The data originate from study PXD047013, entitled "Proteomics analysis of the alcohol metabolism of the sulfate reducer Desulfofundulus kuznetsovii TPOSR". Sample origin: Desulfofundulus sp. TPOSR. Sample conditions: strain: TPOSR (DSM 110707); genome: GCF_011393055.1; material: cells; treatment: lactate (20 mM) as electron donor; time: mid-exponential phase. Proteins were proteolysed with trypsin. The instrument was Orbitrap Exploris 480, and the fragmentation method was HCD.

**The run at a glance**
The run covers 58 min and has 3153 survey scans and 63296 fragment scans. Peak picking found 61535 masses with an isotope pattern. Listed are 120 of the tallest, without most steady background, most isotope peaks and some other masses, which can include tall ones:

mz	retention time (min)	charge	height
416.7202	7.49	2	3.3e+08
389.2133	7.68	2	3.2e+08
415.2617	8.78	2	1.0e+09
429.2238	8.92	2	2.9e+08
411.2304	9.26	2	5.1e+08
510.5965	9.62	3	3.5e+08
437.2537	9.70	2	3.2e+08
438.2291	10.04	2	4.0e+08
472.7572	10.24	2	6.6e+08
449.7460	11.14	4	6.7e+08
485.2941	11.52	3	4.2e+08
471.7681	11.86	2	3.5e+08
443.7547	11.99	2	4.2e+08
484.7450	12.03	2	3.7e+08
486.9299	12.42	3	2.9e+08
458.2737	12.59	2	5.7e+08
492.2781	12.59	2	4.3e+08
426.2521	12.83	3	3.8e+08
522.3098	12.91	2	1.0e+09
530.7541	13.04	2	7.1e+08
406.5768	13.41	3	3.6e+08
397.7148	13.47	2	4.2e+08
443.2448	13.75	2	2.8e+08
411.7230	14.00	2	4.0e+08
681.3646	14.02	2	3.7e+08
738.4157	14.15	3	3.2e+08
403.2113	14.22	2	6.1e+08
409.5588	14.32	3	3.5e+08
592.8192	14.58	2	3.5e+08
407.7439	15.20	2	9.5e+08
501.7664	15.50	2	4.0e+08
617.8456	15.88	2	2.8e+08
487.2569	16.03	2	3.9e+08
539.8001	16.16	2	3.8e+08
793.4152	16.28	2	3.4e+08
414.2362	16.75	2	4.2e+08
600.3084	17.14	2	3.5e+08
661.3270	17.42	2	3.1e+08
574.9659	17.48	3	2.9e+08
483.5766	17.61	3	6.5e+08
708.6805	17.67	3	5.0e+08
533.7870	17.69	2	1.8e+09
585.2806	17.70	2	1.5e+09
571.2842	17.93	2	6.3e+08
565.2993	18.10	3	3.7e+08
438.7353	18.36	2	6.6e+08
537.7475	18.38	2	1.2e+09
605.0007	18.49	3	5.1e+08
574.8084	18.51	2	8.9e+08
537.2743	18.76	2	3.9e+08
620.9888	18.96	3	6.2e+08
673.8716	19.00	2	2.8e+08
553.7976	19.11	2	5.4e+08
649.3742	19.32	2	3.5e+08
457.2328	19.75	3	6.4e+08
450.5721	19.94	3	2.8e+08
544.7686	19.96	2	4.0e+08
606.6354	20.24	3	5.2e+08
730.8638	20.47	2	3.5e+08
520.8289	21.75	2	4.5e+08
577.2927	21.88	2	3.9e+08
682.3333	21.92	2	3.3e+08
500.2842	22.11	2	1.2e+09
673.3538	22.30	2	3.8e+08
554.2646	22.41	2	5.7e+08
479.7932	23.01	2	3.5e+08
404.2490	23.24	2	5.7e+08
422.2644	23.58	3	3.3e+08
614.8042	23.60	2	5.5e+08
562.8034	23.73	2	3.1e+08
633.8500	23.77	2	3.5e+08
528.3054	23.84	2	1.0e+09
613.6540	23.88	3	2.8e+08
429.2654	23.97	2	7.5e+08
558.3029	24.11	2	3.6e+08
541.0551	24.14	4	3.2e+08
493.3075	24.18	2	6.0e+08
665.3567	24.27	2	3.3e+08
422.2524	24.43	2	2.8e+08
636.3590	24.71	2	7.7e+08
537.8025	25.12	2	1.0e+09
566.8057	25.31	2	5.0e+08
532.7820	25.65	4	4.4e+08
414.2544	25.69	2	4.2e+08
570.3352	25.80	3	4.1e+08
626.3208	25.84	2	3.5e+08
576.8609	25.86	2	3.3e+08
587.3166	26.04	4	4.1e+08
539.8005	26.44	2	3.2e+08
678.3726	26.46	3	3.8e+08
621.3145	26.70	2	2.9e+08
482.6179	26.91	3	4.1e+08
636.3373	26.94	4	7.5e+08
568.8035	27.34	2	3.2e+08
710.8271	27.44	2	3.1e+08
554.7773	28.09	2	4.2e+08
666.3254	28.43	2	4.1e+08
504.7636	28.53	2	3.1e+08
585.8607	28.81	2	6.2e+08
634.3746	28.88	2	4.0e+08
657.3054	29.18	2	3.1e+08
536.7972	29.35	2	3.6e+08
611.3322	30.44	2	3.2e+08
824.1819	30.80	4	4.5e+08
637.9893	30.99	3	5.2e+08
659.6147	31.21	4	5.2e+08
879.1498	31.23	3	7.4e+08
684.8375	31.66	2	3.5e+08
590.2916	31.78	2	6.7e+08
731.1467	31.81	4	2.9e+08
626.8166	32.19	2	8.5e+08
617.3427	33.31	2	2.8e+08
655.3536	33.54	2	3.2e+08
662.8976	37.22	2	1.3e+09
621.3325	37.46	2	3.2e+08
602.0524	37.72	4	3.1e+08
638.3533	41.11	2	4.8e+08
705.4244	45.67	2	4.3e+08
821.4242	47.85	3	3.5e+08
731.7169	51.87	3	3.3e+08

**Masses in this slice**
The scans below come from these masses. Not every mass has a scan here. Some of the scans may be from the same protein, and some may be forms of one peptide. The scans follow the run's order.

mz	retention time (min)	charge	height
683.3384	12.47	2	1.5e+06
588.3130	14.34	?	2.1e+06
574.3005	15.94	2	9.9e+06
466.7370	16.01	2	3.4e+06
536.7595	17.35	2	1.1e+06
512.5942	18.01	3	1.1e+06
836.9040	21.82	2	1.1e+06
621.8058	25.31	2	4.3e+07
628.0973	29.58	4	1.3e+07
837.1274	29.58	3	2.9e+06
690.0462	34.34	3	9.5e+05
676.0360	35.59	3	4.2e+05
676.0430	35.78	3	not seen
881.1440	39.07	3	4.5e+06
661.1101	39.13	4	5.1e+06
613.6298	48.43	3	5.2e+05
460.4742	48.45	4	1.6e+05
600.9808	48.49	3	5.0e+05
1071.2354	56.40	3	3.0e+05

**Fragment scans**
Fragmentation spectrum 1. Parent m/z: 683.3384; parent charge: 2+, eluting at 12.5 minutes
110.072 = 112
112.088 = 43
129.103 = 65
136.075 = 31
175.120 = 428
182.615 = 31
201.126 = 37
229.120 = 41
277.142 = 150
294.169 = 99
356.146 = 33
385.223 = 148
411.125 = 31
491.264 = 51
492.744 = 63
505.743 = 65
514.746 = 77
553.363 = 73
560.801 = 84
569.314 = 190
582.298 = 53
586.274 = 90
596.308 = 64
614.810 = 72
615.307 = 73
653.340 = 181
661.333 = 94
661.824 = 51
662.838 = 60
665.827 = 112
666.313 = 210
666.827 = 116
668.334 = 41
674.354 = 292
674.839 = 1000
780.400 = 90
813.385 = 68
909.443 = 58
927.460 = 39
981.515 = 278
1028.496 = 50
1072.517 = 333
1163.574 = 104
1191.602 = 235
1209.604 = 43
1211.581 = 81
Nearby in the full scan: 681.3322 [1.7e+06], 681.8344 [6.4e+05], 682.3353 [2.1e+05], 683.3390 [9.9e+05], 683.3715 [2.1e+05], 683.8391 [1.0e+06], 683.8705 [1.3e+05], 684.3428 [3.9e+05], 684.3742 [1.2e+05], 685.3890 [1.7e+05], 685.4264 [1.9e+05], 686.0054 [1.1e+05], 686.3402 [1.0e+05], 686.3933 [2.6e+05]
Explained peaks: y1 +R at 175.120; y6 at 780.400; y7 +E at 909.443; y8 +Y at 1072.517; y9^2+ +R at 614.810; b2 +HR at 294.169; b4 +YE at 586.274; b6 +LN at 813.385; b7 +N at 927.460; b8 +T at 1028.496; b8^2+ at 514.746; y9-NH3 at 1211.581; b2-NH3 at 277.142; b8-H2O^2+ at 505.743; H immonium at 110.072; R-NH3 immonium at 112.088; Y immonium at 136.075; y9^2+ isotope at 615.307
Suggested sequence: HRYELNNTYR - 99%
Source protein: CTP synthase (pyrG, A0A1M6KBS1, Desulfofundulus thermosubterraneus)

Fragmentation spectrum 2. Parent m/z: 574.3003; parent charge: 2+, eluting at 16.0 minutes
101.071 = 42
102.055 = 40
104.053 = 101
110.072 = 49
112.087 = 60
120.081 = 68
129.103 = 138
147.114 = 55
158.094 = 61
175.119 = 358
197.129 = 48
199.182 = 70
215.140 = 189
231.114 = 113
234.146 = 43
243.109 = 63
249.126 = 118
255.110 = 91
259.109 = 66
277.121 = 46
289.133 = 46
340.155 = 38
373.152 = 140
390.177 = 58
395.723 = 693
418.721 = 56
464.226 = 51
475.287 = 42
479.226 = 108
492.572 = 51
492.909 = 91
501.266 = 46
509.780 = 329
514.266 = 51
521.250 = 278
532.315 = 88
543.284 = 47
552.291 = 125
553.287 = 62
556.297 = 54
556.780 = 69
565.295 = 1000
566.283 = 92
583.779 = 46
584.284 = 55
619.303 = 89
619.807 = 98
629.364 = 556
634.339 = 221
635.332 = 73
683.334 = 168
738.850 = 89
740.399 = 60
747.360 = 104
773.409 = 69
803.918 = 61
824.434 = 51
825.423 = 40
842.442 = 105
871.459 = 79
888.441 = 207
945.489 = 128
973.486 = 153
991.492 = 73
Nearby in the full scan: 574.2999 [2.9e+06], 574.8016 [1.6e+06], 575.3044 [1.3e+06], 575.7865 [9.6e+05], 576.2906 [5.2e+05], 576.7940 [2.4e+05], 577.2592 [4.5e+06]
Explained peaks: y1 +R at 175.119; y4 +GTM at 464.226; y5 +G at 521.250; y6 +L at 634.339; y7^2+ +R at 395.723; y9^2+ +LD at 509.780; b4 at 514.266; b8 at 842.442; b9 +M at 973.486; y1-NH3 at 158.094; y2-NH3 at 289.133; y3-NH3 at 390.177; y7-NH3 at 773.409; y8-NH3 at 888.441; y9-NH3^2+ at 501.266; b3-H2O at 340.155; b8-H2O at 824.434; b8-NH3 at 825.423; a1 at 102.055; a2 at 215.140; a9 at 945.489; prec-H2O^2+ at 565.295; M immonium at 104.053; R-NH3 immonium at 112.087
Suggested sequence: ELDRLGGTMR - 99%
Source protein: CTP synthase (pyrG, A0A1M6KBS1, Desulfofundulus thermosubterraneus)

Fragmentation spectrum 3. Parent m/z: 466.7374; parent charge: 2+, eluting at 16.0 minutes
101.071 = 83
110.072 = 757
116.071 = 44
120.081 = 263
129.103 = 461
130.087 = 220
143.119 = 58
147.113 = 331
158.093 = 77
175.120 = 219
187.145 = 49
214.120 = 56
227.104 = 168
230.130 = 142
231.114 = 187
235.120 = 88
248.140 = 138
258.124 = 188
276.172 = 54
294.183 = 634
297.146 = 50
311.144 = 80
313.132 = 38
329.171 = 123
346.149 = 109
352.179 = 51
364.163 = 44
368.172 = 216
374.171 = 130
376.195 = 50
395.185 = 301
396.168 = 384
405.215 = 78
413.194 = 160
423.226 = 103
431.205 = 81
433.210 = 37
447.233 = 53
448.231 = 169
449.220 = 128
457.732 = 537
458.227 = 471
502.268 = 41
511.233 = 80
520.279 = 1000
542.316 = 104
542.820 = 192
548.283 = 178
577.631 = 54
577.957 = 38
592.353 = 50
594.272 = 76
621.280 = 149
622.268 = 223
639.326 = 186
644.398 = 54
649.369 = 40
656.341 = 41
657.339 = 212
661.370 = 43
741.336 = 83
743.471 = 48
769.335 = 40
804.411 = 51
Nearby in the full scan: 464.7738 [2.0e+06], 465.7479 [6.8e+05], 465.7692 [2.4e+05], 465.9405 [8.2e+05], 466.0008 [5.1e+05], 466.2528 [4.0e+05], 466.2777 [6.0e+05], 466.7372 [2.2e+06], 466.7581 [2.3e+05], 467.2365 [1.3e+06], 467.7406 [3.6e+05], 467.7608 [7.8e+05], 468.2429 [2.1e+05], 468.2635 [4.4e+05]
Explained peaks: y1 +K at 147.113; y2 +F at 294.183; y3 +E at 423.226; y4 +P at 520.279; y5 +H at 657.339; y5^2+ at 329.171; y6 +F at 804.411; b3 +QFH at 413.194; y1-H2O at 129.103; y1-NH3 at 130.087; y2-H2O at 276.172; y3-H2O at 405.215; y4-H2O at 502.268; y5-H2O at 639.326; b2-H2O at 258.124; b3-H2O at 395.185; b3-NH3 at 396.168; b5-H2O at 621.280; b5-NH3 at 622.268; b5-H2O^2+ at 311.144; b6-NH3 at 769.335; a1 at 101.071; a2 at 248.140; prec-H2O^2+ at 457.732; prec-NH3^2+ at 458.227; int(PE) at 227.104; int(HP) at 235.120; int(HPE) at 364.163; int(PEF) at 374.171; int(FHPE) at 511.233; H immonium at 110.072; F immonium at 120.081
Suggested sequence: QFHPEFK - 99%
Source protein: CTP synthase (pyrG, A0A1M6KBS1, Desulfofundulus thermosubterraneus)

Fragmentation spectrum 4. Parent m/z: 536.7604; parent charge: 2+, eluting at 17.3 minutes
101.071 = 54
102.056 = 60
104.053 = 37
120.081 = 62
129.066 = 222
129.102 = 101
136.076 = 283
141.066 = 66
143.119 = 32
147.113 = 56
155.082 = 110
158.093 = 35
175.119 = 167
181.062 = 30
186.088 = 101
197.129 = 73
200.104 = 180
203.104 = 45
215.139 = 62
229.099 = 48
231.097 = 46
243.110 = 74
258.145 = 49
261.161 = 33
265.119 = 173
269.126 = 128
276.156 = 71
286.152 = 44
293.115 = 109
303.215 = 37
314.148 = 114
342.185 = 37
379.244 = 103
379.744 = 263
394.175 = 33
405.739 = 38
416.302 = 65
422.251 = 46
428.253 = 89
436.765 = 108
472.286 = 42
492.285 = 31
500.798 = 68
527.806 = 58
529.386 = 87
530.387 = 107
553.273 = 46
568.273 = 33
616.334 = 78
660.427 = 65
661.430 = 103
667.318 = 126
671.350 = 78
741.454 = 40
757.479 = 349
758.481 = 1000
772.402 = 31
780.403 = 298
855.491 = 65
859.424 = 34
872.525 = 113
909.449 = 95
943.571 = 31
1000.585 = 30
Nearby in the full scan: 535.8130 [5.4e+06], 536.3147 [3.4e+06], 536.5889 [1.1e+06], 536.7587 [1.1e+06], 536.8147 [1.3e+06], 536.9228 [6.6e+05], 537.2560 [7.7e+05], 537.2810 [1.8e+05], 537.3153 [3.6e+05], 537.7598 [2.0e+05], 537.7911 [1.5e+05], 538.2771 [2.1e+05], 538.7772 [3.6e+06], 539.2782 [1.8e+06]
Against scan 1, this peptide measures about 293.16 Da lighter. The peaks in common include that scan's y1, y6 and y7. Shifted by that mass: scan 1's b4 to 293.115 (b2 here).
Explained peaks: y1 +R at 175.119; y4 +NTY at 553.273; y5 +N at 667.318; y6 +L at 780.403; y7 +E at 909.449; b2 +YE at 293.115; y1-NH3 at 158.093; a2 at 265.119; E immonium at 102.056; Y immonium at 136.076
Suggested sequence: YELNNTYR - 99%
Source protein: CTP synthase (pyrG, A0A1M6KBS1, Desulfofundulus thermosubterraneus)

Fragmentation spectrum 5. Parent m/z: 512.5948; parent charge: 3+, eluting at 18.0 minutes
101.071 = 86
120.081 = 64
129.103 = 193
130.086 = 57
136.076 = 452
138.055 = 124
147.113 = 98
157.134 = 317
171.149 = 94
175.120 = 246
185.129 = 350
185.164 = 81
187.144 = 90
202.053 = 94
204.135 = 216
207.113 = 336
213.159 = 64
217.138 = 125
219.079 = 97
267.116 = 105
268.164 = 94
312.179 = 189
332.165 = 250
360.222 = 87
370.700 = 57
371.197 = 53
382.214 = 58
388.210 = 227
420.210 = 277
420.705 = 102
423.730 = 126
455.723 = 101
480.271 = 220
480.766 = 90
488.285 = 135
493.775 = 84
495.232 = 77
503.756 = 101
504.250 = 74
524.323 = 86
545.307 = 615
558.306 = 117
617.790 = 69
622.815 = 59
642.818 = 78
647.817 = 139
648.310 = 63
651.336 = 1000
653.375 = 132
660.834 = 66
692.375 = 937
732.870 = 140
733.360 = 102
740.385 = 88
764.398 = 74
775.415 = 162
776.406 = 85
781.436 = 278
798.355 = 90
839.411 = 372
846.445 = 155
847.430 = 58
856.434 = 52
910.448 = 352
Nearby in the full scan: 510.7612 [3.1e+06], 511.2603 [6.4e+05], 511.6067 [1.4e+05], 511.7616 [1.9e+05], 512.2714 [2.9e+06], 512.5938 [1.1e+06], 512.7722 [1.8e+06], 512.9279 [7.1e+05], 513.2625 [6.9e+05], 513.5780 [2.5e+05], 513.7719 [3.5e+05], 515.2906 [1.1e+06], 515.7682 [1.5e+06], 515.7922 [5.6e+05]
Explained peaks: y1 +R at 175.120; y2 +H at 312.179; y7^2+ at 493.775; y8^2+ +E at 558.306; y9^2+ +E at 622.815; y10^2+ +G at 651.336; y11^2+ +Y at 732.870; y6-NH3 at 856.434; y10-NH3^2+ at 642.818; a2 at 207.113; Y immonium at 136.076
Suggested sequence: AYGEEIIYERHR - 99%
Source protein: CTP synthase (pyrG, A0A1M6KBS1, Desulfofundulus thermosubterraneus)
Probable co-eluting peptide: IAM[Oxidation]FGGAGVGK, 2+, precursor 512.27. Ions: y1 at 147.113; b2 at 185.129; y2 at 204.135; b3 at 332.165; y6 at 488.285; y7 at 545.307; y8 at 692.375; y9 at 839.411; y10 at 910.448

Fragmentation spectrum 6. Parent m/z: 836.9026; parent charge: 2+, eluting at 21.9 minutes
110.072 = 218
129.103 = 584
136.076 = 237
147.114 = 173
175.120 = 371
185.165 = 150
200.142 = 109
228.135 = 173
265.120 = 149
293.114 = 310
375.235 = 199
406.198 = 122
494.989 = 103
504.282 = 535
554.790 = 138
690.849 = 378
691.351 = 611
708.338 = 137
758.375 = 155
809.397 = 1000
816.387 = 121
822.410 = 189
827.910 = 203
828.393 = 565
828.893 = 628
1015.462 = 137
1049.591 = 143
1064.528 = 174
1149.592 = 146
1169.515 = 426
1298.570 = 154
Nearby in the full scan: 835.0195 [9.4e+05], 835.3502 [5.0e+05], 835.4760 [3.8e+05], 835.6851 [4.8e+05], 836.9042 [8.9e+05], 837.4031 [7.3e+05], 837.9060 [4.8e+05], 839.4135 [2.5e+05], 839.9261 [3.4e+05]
Explained peaks: y1 +R at 175.120; y3 +LS at 375.235; y4 +E at 504.282; y11^2+ at 690.849; b2 +YE at 293.114; b3 +L at 406.198; b9 at 1169.515; b10 +E at 1298.570; y6-NH3 at 758.375; a2 at 265.120; prec-NH3^2+ at 828.393; int(LN-CO) at 200.142; int(LN) at 228.135; Y immonium at 136.076; y11^2+ isotope at 691.351; prec-NH3^2+ isotope at 828.893
Suggested sequence: YELNNTYRDELSR - 85% / none of these - 15%
Source protein: CTP synthase (pyrG, A0A1M6KBS1, Desulfofundulus thermosubterraneus)

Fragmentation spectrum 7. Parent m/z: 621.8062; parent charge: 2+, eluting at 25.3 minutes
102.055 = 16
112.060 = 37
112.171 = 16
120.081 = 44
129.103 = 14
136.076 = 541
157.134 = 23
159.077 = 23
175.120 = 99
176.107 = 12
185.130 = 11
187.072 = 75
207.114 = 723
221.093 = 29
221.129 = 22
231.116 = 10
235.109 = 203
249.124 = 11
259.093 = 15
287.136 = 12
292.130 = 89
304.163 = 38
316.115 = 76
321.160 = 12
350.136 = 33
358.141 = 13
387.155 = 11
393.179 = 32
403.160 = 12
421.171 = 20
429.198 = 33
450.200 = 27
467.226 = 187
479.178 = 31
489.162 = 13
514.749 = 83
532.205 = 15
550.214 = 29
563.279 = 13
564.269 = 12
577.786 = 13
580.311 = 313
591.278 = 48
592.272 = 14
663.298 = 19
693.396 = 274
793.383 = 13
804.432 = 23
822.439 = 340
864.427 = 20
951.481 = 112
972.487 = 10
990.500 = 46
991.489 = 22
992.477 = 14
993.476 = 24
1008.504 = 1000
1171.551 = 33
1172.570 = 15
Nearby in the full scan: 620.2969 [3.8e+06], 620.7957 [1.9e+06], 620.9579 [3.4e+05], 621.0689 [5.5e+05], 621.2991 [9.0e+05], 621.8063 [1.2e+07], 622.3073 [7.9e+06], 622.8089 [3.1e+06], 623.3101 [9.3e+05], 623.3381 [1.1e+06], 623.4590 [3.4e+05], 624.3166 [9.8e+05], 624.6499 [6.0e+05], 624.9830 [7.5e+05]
Explained peaks: y1 +R at 175.120; y2 +E at 304.163; y3 +Y at 467.226; y4 +I at 580.311; y5 +I at 693.396; y6 +E at 822.439; y7 +E at 951.481; y8 +G at 1008.504; b2 +AY at 235.109; b3 +G at 292.130; b4 +E at 421.171; b5 +E at 550.214; b6 +I at 663.298; y2-NH3 at 287.136; y3-NH3 at 450.200; y4-NH3 at 563.279; y6-H2O at 804.432; y8-H2O at 990.500; b4-H2O at 403.160; b5-H2O at 532.205; a2 at 207.114; a4 at 393.179; int(GE-CO) at 159.077; int(GE) at 187.072; int(YG) at 221.093; int(EE) at 259.093; int(GEE) at 316.115; int(YGE) at 350.136; int(GEEI) at 429.198; int(YGEE) at 479.178; E immonium at 102.055; Y immonium at 136.076
Suggested sequence: AYGEEIIYER - 99%
Source protein: CTP synthase (pyrG, A0A1M6KBS1, Desulfofundulus thermosubterraneus)

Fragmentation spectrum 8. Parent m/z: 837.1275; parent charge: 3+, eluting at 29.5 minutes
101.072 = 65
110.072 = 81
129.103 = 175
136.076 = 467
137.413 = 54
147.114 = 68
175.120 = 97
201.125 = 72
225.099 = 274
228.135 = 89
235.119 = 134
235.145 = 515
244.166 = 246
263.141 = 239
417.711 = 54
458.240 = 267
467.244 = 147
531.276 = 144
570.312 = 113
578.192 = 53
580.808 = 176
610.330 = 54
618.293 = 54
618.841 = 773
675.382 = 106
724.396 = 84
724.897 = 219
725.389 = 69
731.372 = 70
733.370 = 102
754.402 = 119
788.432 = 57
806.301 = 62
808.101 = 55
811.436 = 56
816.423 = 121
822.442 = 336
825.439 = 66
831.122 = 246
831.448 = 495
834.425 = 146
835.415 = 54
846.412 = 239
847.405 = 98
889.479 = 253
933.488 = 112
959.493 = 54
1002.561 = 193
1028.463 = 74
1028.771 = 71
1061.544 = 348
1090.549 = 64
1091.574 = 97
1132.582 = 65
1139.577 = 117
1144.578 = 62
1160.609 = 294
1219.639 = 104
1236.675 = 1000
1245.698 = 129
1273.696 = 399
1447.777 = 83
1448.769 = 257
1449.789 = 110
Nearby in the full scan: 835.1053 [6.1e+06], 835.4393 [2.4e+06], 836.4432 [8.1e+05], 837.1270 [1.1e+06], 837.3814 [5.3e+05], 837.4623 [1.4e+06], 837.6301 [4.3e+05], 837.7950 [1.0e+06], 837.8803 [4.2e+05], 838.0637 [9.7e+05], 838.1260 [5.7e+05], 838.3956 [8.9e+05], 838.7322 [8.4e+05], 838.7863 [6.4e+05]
Explained peaks: y1 +R at 175.120; y6 at 788.432; y7 +T at 889.479; y8 +I at 1002.561; y9^2+ +H at 570.312; y10 +P at 1236.675; y10^2+ at 618.841; y11^2+ +I at 675.382; b7 at 733.370; b8^2+ +T at 417.711; b9 +V at 933.488; b9^2+ at 467.244; b10 +Q at 1061.544; b10^2+ at 531.276; b11 +V at 1160.609; b11^2+ at 580.808; b12 +I at 1273.696; b14^2+ +PH at 754.402; y10-NH3 at 1219.639; y10-NH3^2+ at 610.330; b9-H2O^2+ at 458.240; a12 at 1245.698; prec-H2O^3+ at 831.122; prec-NH3^3+ at 831.448; int(TV) at 201.125; int(VQ) at 228.135; int(PH) at 235.119; Q immonium at 101.072; H immonium at 110.072; Y immonium at 136.076
Suggested sequence: RGDYLGATVQVIPHITNEIKER - 99%
Source protein: CTP synthase (pyrG, A0A1M6KBS1, Desulfofundulus thermosubterraneus)

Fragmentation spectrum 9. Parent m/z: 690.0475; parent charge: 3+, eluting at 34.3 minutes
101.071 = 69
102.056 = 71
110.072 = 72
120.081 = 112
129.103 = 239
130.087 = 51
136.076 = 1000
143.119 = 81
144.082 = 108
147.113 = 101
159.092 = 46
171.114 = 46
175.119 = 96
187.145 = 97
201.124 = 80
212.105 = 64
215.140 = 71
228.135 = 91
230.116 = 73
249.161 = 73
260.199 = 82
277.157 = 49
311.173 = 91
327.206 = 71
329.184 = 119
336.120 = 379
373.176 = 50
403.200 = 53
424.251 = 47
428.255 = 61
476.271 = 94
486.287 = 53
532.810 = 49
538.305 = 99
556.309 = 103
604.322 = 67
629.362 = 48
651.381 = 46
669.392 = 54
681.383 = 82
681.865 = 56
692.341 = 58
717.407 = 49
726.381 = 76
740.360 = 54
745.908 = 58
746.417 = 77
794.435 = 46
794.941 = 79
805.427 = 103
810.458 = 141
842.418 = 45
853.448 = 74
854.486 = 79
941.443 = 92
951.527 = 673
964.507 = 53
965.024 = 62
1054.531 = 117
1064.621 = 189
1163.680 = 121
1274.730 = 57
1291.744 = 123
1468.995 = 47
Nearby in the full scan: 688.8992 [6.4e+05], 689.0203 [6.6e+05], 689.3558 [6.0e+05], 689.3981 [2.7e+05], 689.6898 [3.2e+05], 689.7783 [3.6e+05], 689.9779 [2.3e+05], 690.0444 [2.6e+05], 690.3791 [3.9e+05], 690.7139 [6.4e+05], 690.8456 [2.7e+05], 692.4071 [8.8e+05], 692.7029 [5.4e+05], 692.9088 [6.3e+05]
Explained peaks: y1 +K at 147.113; y2 +I at 260.199; y5 +TNE at 604.322; y6 +I at 717.407; y7 +H at 854.486; y8 +P at 951.527; y8^2+ at 476.271; y9 +I at 1064.621; y9^2+ at 532.810; y10 +V at 1163.680; y11 +Q at 1291.744; y13^2+ +TV at 746.417; y15^2+ +GA at 810.458; b3 +GDY at 336.120; y1-H2O at 129.103; y1-NH3 at 130.087; y11-NH3 at 1274.730; int(LG-CO) at 143.119; int(LG) at 171.114; int(IT-CO) at 187.145; int(TV) at 201.124; int(GAT-H2O) at 212.105; int(IT) at 215.140; int(VQ) at 228.135; int(GAT) at 230.116; int(YL-CO) at 249.161; int(YL) at 277.157; int(TVQ-H2O) at 311.173; int(VQV) at 327.206; int(TVQ) at 329.184; int(TVQV) at 428.255; int(PHITNE) at 692.341; Q immonium at 101.071; E immonium at 102.056; H immonium at 110.072; Y immonium at 136.076
Suggested sequence: GDYLGATVQVIPHITNEIK - 99%
Source protein: CTP synthase (pyrG, A0A1M6KBS1, Desulfofundulus thermosubterraneus)

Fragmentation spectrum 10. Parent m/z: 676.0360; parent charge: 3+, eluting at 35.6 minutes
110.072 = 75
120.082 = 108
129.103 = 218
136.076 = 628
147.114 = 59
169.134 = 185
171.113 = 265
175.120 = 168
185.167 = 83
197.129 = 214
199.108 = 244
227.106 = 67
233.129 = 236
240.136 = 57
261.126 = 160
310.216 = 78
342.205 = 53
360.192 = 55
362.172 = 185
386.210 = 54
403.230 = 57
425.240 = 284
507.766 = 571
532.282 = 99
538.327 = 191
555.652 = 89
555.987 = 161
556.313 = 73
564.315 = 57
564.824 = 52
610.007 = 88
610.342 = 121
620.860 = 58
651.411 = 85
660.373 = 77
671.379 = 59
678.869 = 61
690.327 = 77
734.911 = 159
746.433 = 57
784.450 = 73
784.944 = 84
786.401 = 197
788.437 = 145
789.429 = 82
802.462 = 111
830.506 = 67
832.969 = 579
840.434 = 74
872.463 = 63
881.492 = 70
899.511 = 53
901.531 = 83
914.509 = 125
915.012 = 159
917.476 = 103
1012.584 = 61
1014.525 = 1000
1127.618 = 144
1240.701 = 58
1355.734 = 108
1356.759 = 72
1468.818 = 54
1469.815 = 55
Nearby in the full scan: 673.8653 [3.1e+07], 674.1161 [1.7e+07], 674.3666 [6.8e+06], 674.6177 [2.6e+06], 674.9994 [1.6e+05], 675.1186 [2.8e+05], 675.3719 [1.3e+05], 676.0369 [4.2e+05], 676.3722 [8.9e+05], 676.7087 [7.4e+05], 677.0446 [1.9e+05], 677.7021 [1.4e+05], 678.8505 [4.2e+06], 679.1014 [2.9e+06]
Explained peaks: y1 +R at 175.120; y3 +LD at 403.230; y4 +E at 532.282; y5 +K at 660.373; y6 +Q at 788.437; y7 +E at 917.476; y8 +P at 1014.525; y8^2+ at 507.766; y9 +L at 1127.618; y9^2+ at 564.315; y10 +L at 1240.701; y10^2+ at 620.860; y11 +D at 1355.734; y12 +I at 1468.818; y12^2+ at 734.911; y13^2+ +V at 784.450; y14^2+ +P at 832.969; y14^3+ at 555.652; y15^2+ +Y at 914.509; y15^3+ at 610.007; b2 +TP at 199.108; b3 +Y at 362.172; b6 +PVI at 671.379; b7 +D at 786.401; b8 +L at 899.511; b9 +L at 1012.584; y3-NH3 at 386.210; b8-H2O at 881.492; a2 at 171.113; int(PV-CO) at 169.134; int(PV) at 197.129; int(PE) at 227.106; int(PY-CO) at 233.129; int(PY) at 261.126; int(PVI) at 310.216; int(IDL) at 342.205; int(YPV) at 360.192; int(PVID) at 425.240; int(PVIDL) at 538.327; int(PVIDLL) at 651.411; Y immonium at 136.076; y14^3+ isotope at 555.987; y15^3+ isotope at 610.342; y15^2+ isotope at 915.012; y12 isotope at 1469.815
Suggested sequence: TPYPVIDLLPEQKELDR - 99%
Source protein: CTP synthase (pyrG, A0A1M6KBS1, Desulfofundulus thermosubterraneus)

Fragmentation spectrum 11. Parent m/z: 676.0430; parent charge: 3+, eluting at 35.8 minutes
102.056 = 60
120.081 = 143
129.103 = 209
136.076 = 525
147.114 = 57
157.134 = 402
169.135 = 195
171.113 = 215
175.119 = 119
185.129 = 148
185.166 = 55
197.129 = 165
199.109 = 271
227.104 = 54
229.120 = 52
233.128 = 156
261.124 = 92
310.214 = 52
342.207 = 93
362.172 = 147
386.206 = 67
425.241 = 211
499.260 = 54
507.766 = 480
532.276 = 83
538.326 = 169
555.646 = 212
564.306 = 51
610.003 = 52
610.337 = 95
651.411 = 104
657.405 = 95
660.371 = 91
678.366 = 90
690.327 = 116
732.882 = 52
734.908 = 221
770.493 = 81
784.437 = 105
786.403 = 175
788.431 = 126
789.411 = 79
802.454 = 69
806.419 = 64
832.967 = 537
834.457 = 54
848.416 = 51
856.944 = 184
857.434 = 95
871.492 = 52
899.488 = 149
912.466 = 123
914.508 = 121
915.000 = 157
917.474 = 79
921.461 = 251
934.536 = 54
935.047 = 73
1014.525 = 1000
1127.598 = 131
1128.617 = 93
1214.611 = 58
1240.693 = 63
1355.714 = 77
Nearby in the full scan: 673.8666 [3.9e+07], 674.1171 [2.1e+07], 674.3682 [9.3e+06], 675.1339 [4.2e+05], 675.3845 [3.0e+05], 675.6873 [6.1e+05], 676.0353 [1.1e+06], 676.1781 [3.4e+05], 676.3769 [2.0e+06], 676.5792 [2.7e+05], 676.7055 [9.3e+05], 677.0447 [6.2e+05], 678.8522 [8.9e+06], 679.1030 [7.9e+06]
The same precursor as scan 10 and at about the same time. Shared peaks include scan 10's y10, y11, y12^2+, y13^2+, y14^2+, y14^3+, y15^2+ and y15^3+.
Explained peaks: y1 +R at 175.119; y4 +ELD at 532.276; y5 +K at 660.371; y6 +Q at 788.431; y7 +E at 917.474; y8 +P at 1014.525; y8^2+ at 507.766; y9 +L at 1127.598; y9^2+ at 564.306; y10 +L at 1240.693; y11 +D at 1355.714; y11^2+ at 678.366; y12^2+ +I at 734.908; y13^2+ +V at 784.437; y14^2+ +P at 832.967; y14^3+ at 555.646; y15^2+ +Y at 914.508; y15^3+ at 610.003; b2 +TP at 199.109; b3 +Y at 362.172; b7 at 786.403; b8 +L at 899.488; y3-NH3 at 386.206; y8-NH3^2+ at 499.260; a2 at 171.113; a8 at 871.492; int(PV-CO) at 169.135; int(PV) at 197.129; int(PE) at 227.104; int(ID) at 229.120; int(PY-CO) at 233.128; int(PY) at 261.124; int(PVI) at 310.214; int(PVID) at 425.241; int(PVIDL) at 538.326; int(PVIDLL) at 651.411; E immonium at 102.056; Y immonium at 136.076; y15^3+ isotope at 610.337
Suggested sequence: TPYPVIDLLPEQKELDR - 90%
Source protein: CTP synthase (pyrG, A0A1M6KBS1, Desulfofundulus thermosubterraneus)

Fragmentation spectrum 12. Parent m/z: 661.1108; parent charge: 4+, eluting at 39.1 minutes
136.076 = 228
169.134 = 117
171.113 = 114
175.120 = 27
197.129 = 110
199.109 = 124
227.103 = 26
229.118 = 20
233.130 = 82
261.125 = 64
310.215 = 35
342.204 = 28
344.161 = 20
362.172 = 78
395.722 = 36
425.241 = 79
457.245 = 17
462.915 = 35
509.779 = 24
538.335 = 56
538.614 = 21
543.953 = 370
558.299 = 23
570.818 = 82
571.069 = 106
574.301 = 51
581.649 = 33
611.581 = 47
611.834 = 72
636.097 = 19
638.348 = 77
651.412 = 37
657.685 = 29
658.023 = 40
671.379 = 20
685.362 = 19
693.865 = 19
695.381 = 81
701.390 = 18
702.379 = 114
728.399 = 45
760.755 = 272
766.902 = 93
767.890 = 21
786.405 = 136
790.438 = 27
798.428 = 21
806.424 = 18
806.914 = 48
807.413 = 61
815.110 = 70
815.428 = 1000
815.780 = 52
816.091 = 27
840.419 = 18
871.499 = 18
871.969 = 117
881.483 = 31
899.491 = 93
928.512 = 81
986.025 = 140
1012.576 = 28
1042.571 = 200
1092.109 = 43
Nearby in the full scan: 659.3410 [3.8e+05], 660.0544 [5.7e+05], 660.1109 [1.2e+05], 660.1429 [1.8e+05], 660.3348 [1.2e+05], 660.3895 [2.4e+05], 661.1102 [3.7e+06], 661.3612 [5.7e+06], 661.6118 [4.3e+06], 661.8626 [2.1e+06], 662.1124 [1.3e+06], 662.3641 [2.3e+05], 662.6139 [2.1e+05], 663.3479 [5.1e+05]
Relative to scan 11, the neutral mass is about 615.31 Da heavier. Shared peaks include scan 11's b2, b3, b7, b8 and y1. Shifted by that mass, divided by the ion's charge: scan 11's y8^2+ to 815.428 (y14^2+ here), y9^2+ to 871.969 (y15^2+ here), y11^2+ to 986.025 (y17^2+ here), y12^2+ to 1042.571 (y18^2+ here), y13^2+ to 1092.109 (y19^2+ here).
Explained peaks: y1 +R at 175.120; y7 at 790.438; y7^2+ at 395.722; y9^2+ +LD at 509.779; y10^2+ +E at 574.301; y11^2+ +K at 638.348; y12^2+ +Q at 702.379; y13^2+ +E at 766.902; y14^2+ +P at 815.428; y14^3+ at 543.953; y15^2+ +L at 871.969; y15^3+ at 581.649; y16^2+ +L at 928.512; y17^2+ +D at 986.025; y17^3+ at 657.685; y18^2+ +I at 1042.571; y18^3+ at 695.381; y19^2+ +V at 1092.109; y19^3+ at 728.399; y20^3+ +P at 760.755; y20^4+ at 570.818; y21^3+ +Y at 815.110; y21^4+ at 611.581; b2 +TP at 199.109; b3 +Y at 362.172; b5 +PV at 558.299; b6 +I at 671.379; b7 +D at 786.405; b8 +L at 899.491; b9 +L at 1012.576; y12-NH3^2+ at 693.865; y14-H2O^2+ at 806.424; y14-NH3^2+ at 806.914; b3-H2O at 344.161; b8-H2O at 881.483; a2 at 171.113; a8 at 871.499; int(PV-CO) at 169.134; int(PV) at 197.129; int(PE) at 227.103; int(ID) at 229.118; int(PY-CO) at 233.130; int(PY) at 261.125; int(PVI) at 310.215; int(IDL) at 342.204; int(PVID) at 425.241; int(PYPV) at 457.245; int(PVIDLL) at 651.412; int(PYPVID) at 685.362; Y immonium at 136.076; y20^4+ isotope at 571.069; y21^4+ isotope at 611.834; y17^3+ isotope at 658.023; y14-NH3^2+ isotope at 807.413
Suggested sequence: TPYPVIDLLPEQKELDRLGGTMR - 99%
Source protein: CTP synthase (pyrG, A0A1M6KBS1, Desulfofundulus thermosubterraneus)

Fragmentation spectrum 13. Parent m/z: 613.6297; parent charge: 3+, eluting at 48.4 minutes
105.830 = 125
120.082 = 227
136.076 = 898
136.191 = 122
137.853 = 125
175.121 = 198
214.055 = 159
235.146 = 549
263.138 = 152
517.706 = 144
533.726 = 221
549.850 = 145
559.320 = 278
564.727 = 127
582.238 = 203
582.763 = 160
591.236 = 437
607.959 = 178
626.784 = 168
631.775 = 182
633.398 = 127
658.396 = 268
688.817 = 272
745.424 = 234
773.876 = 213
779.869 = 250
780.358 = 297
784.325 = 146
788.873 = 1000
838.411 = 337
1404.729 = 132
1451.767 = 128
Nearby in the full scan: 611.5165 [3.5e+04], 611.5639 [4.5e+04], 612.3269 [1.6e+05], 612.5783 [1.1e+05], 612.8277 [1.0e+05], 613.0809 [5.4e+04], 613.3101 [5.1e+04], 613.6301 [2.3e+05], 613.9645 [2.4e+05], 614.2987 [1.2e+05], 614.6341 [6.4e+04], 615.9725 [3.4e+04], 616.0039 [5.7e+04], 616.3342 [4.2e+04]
Explained peaks: y1 +R at 175.121; y5 at 559.320; y6 +V at 658.396; y7 +S at 745.424; y12^2+ at 688.817; y14^2+ +SL at 788.873; y15^2+ +V at 838.411; b2 +YV at 263.138; b7 at 784.325; y11-NH3^2+ at 631.775; y14-H2O^2+ at 779.869; y14-NH3^2+ at 780.358; a2 at 235.146; prec-NH3^3+ at 607.959; F immonium at 120.082; Y immonium at 136.076
Suggested sequence: YVSLPDAYFSVAEALR plus a calcium ion in place of two protons (+37.947 Da), site not determined - 90%
Source protein: CTP synthase (pyrG, A0A1M6KBS1, Desulfofundulus thermosubterraneus)

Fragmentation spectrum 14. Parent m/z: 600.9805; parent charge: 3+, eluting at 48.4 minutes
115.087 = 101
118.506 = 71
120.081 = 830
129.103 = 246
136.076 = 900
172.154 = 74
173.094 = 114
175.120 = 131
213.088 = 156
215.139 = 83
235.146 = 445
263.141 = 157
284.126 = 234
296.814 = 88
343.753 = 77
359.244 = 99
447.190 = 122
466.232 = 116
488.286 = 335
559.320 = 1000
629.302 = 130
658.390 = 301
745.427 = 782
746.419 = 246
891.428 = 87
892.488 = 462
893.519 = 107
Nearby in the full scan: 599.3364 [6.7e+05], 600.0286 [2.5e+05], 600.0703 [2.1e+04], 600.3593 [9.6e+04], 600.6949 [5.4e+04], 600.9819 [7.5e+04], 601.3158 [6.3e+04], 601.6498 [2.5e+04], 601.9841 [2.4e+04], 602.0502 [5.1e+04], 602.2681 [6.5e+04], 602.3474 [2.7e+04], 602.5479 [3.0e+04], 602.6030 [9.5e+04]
Against scan 13, the neutral mass is about 37.95 Da lighter. The peaks in common include scan 13's b2, y1, y5, y6 and y7.
Explained peaks: y1 +R at 175.120; y3 +AL at 359.244; y4 +E at 488.286; y5 +A at 559.320; y6 +V at 658.390; y7 +S at 745.427; y8 +F at 892.488; b2 +YV at 263.141; b8-H2O at 891.428; a2 at 235.146; int(PD) at 213.088; int(PDA) at 284.126; int(PDAY) at 447.190; F immonium at 120.081; Y immonium at 136.076
Suggested sequence: YVSLPDAYFSVAEALR - 99%
Source protein: CTP synthase (pyrG, A0A1M6KBS1, Desulfofundulus thermosubterraneus)

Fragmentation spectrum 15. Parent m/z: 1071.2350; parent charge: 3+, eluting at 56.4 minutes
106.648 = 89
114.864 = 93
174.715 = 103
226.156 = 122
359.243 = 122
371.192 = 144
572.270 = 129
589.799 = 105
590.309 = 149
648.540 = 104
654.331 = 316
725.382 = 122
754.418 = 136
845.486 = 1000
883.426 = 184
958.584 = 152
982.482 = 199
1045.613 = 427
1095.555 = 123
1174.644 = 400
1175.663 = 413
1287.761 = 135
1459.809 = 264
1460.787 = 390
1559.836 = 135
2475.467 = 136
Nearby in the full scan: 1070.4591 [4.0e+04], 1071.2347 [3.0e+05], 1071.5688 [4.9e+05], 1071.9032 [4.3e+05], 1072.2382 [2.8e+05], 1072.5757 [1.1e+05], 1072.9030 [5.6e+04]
Explained peaks: y3 +AIR at 359.243; y7 at 845.486; y8 +L at 958.584; y9 +S at 1045.613; y10 +E at 1174.644; b4 at 371.192; b6 +SN at 572.270; b9 +PDV at 883.426; b10 +V at 982.482; b11 +I at 1095.555
Suggested sequence: VAAESNPDVVITEIGGTVGDIESLPFLEAIR - 90%
Source protein: CTP synthase (pyrG, A0A1M6KBS1, Desulfofundulus thermosubterraneus)

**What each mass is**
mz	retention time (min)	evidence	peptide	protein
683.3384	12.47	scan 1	HRYELNNTYR	pyrG
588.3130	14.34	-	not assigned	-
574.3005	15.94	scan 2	ELDRLGGTMR	pyrG
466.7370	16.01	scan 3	QFHPEFK	pyrG
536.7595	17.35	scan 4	YELNNTYR	pyrG
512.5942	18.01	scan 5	AYGEEIIYERHR	pyrG
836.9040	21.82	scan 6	YELNNTYRDELSR	pyrG
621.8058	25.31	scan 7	AYGEEIIYER	pyrG
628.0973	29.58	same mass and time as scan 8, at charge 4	RGDYLGATVQVIPHITNEIKER	pyrG
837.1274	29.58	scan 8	RGDYLGATVQVIPHITNEIKER	pyrG
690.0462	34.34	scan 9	GDYLGATVQVIPHITNEIK	pyrG
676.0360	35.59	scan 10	TPYPVIDLLPEQKELDR	pyrG
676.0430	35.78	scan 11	TPYPVIDLLPEQKELDR	pyrG
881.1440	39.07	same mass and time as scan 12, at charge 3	TPYPVIDLLPEQKELDRLGGTMR	pyrG
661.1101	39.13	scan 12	TPYPVIDLLPEQKELDRLGGTMR	pyrG
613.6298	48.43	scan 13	YVSLPDAYFSVAEALR with a calcium ion in place of two protons (+37.947 Da); the site is not settled	pyrG
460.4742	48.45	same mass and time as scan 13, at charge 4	YVSLPDAYFSVAEALR and a calcium ion in place of two protons (+37.947 Da), position not fixed by the fragments	pyrG
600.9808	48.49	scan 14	YVSLPDAYFSVAEALR	pyrG
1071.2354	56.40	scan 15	VAAESNPDVVITEIGGTVGDIESLPFLEAIR	pyrG

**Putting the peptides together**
- Scans 1, 2, 3, 4, 5, 6, 7, 8, 9, 10, 11, 12, 13, 14 and 15: 13 peptides of CTP synthase (pyrG, A0A1M6KBS1, Desulfofundulus thermosubterraneus). These scans cover residues 104-125, 129-159, 299-314, 410-432, 449-475 and 505-511 of its 536 residues.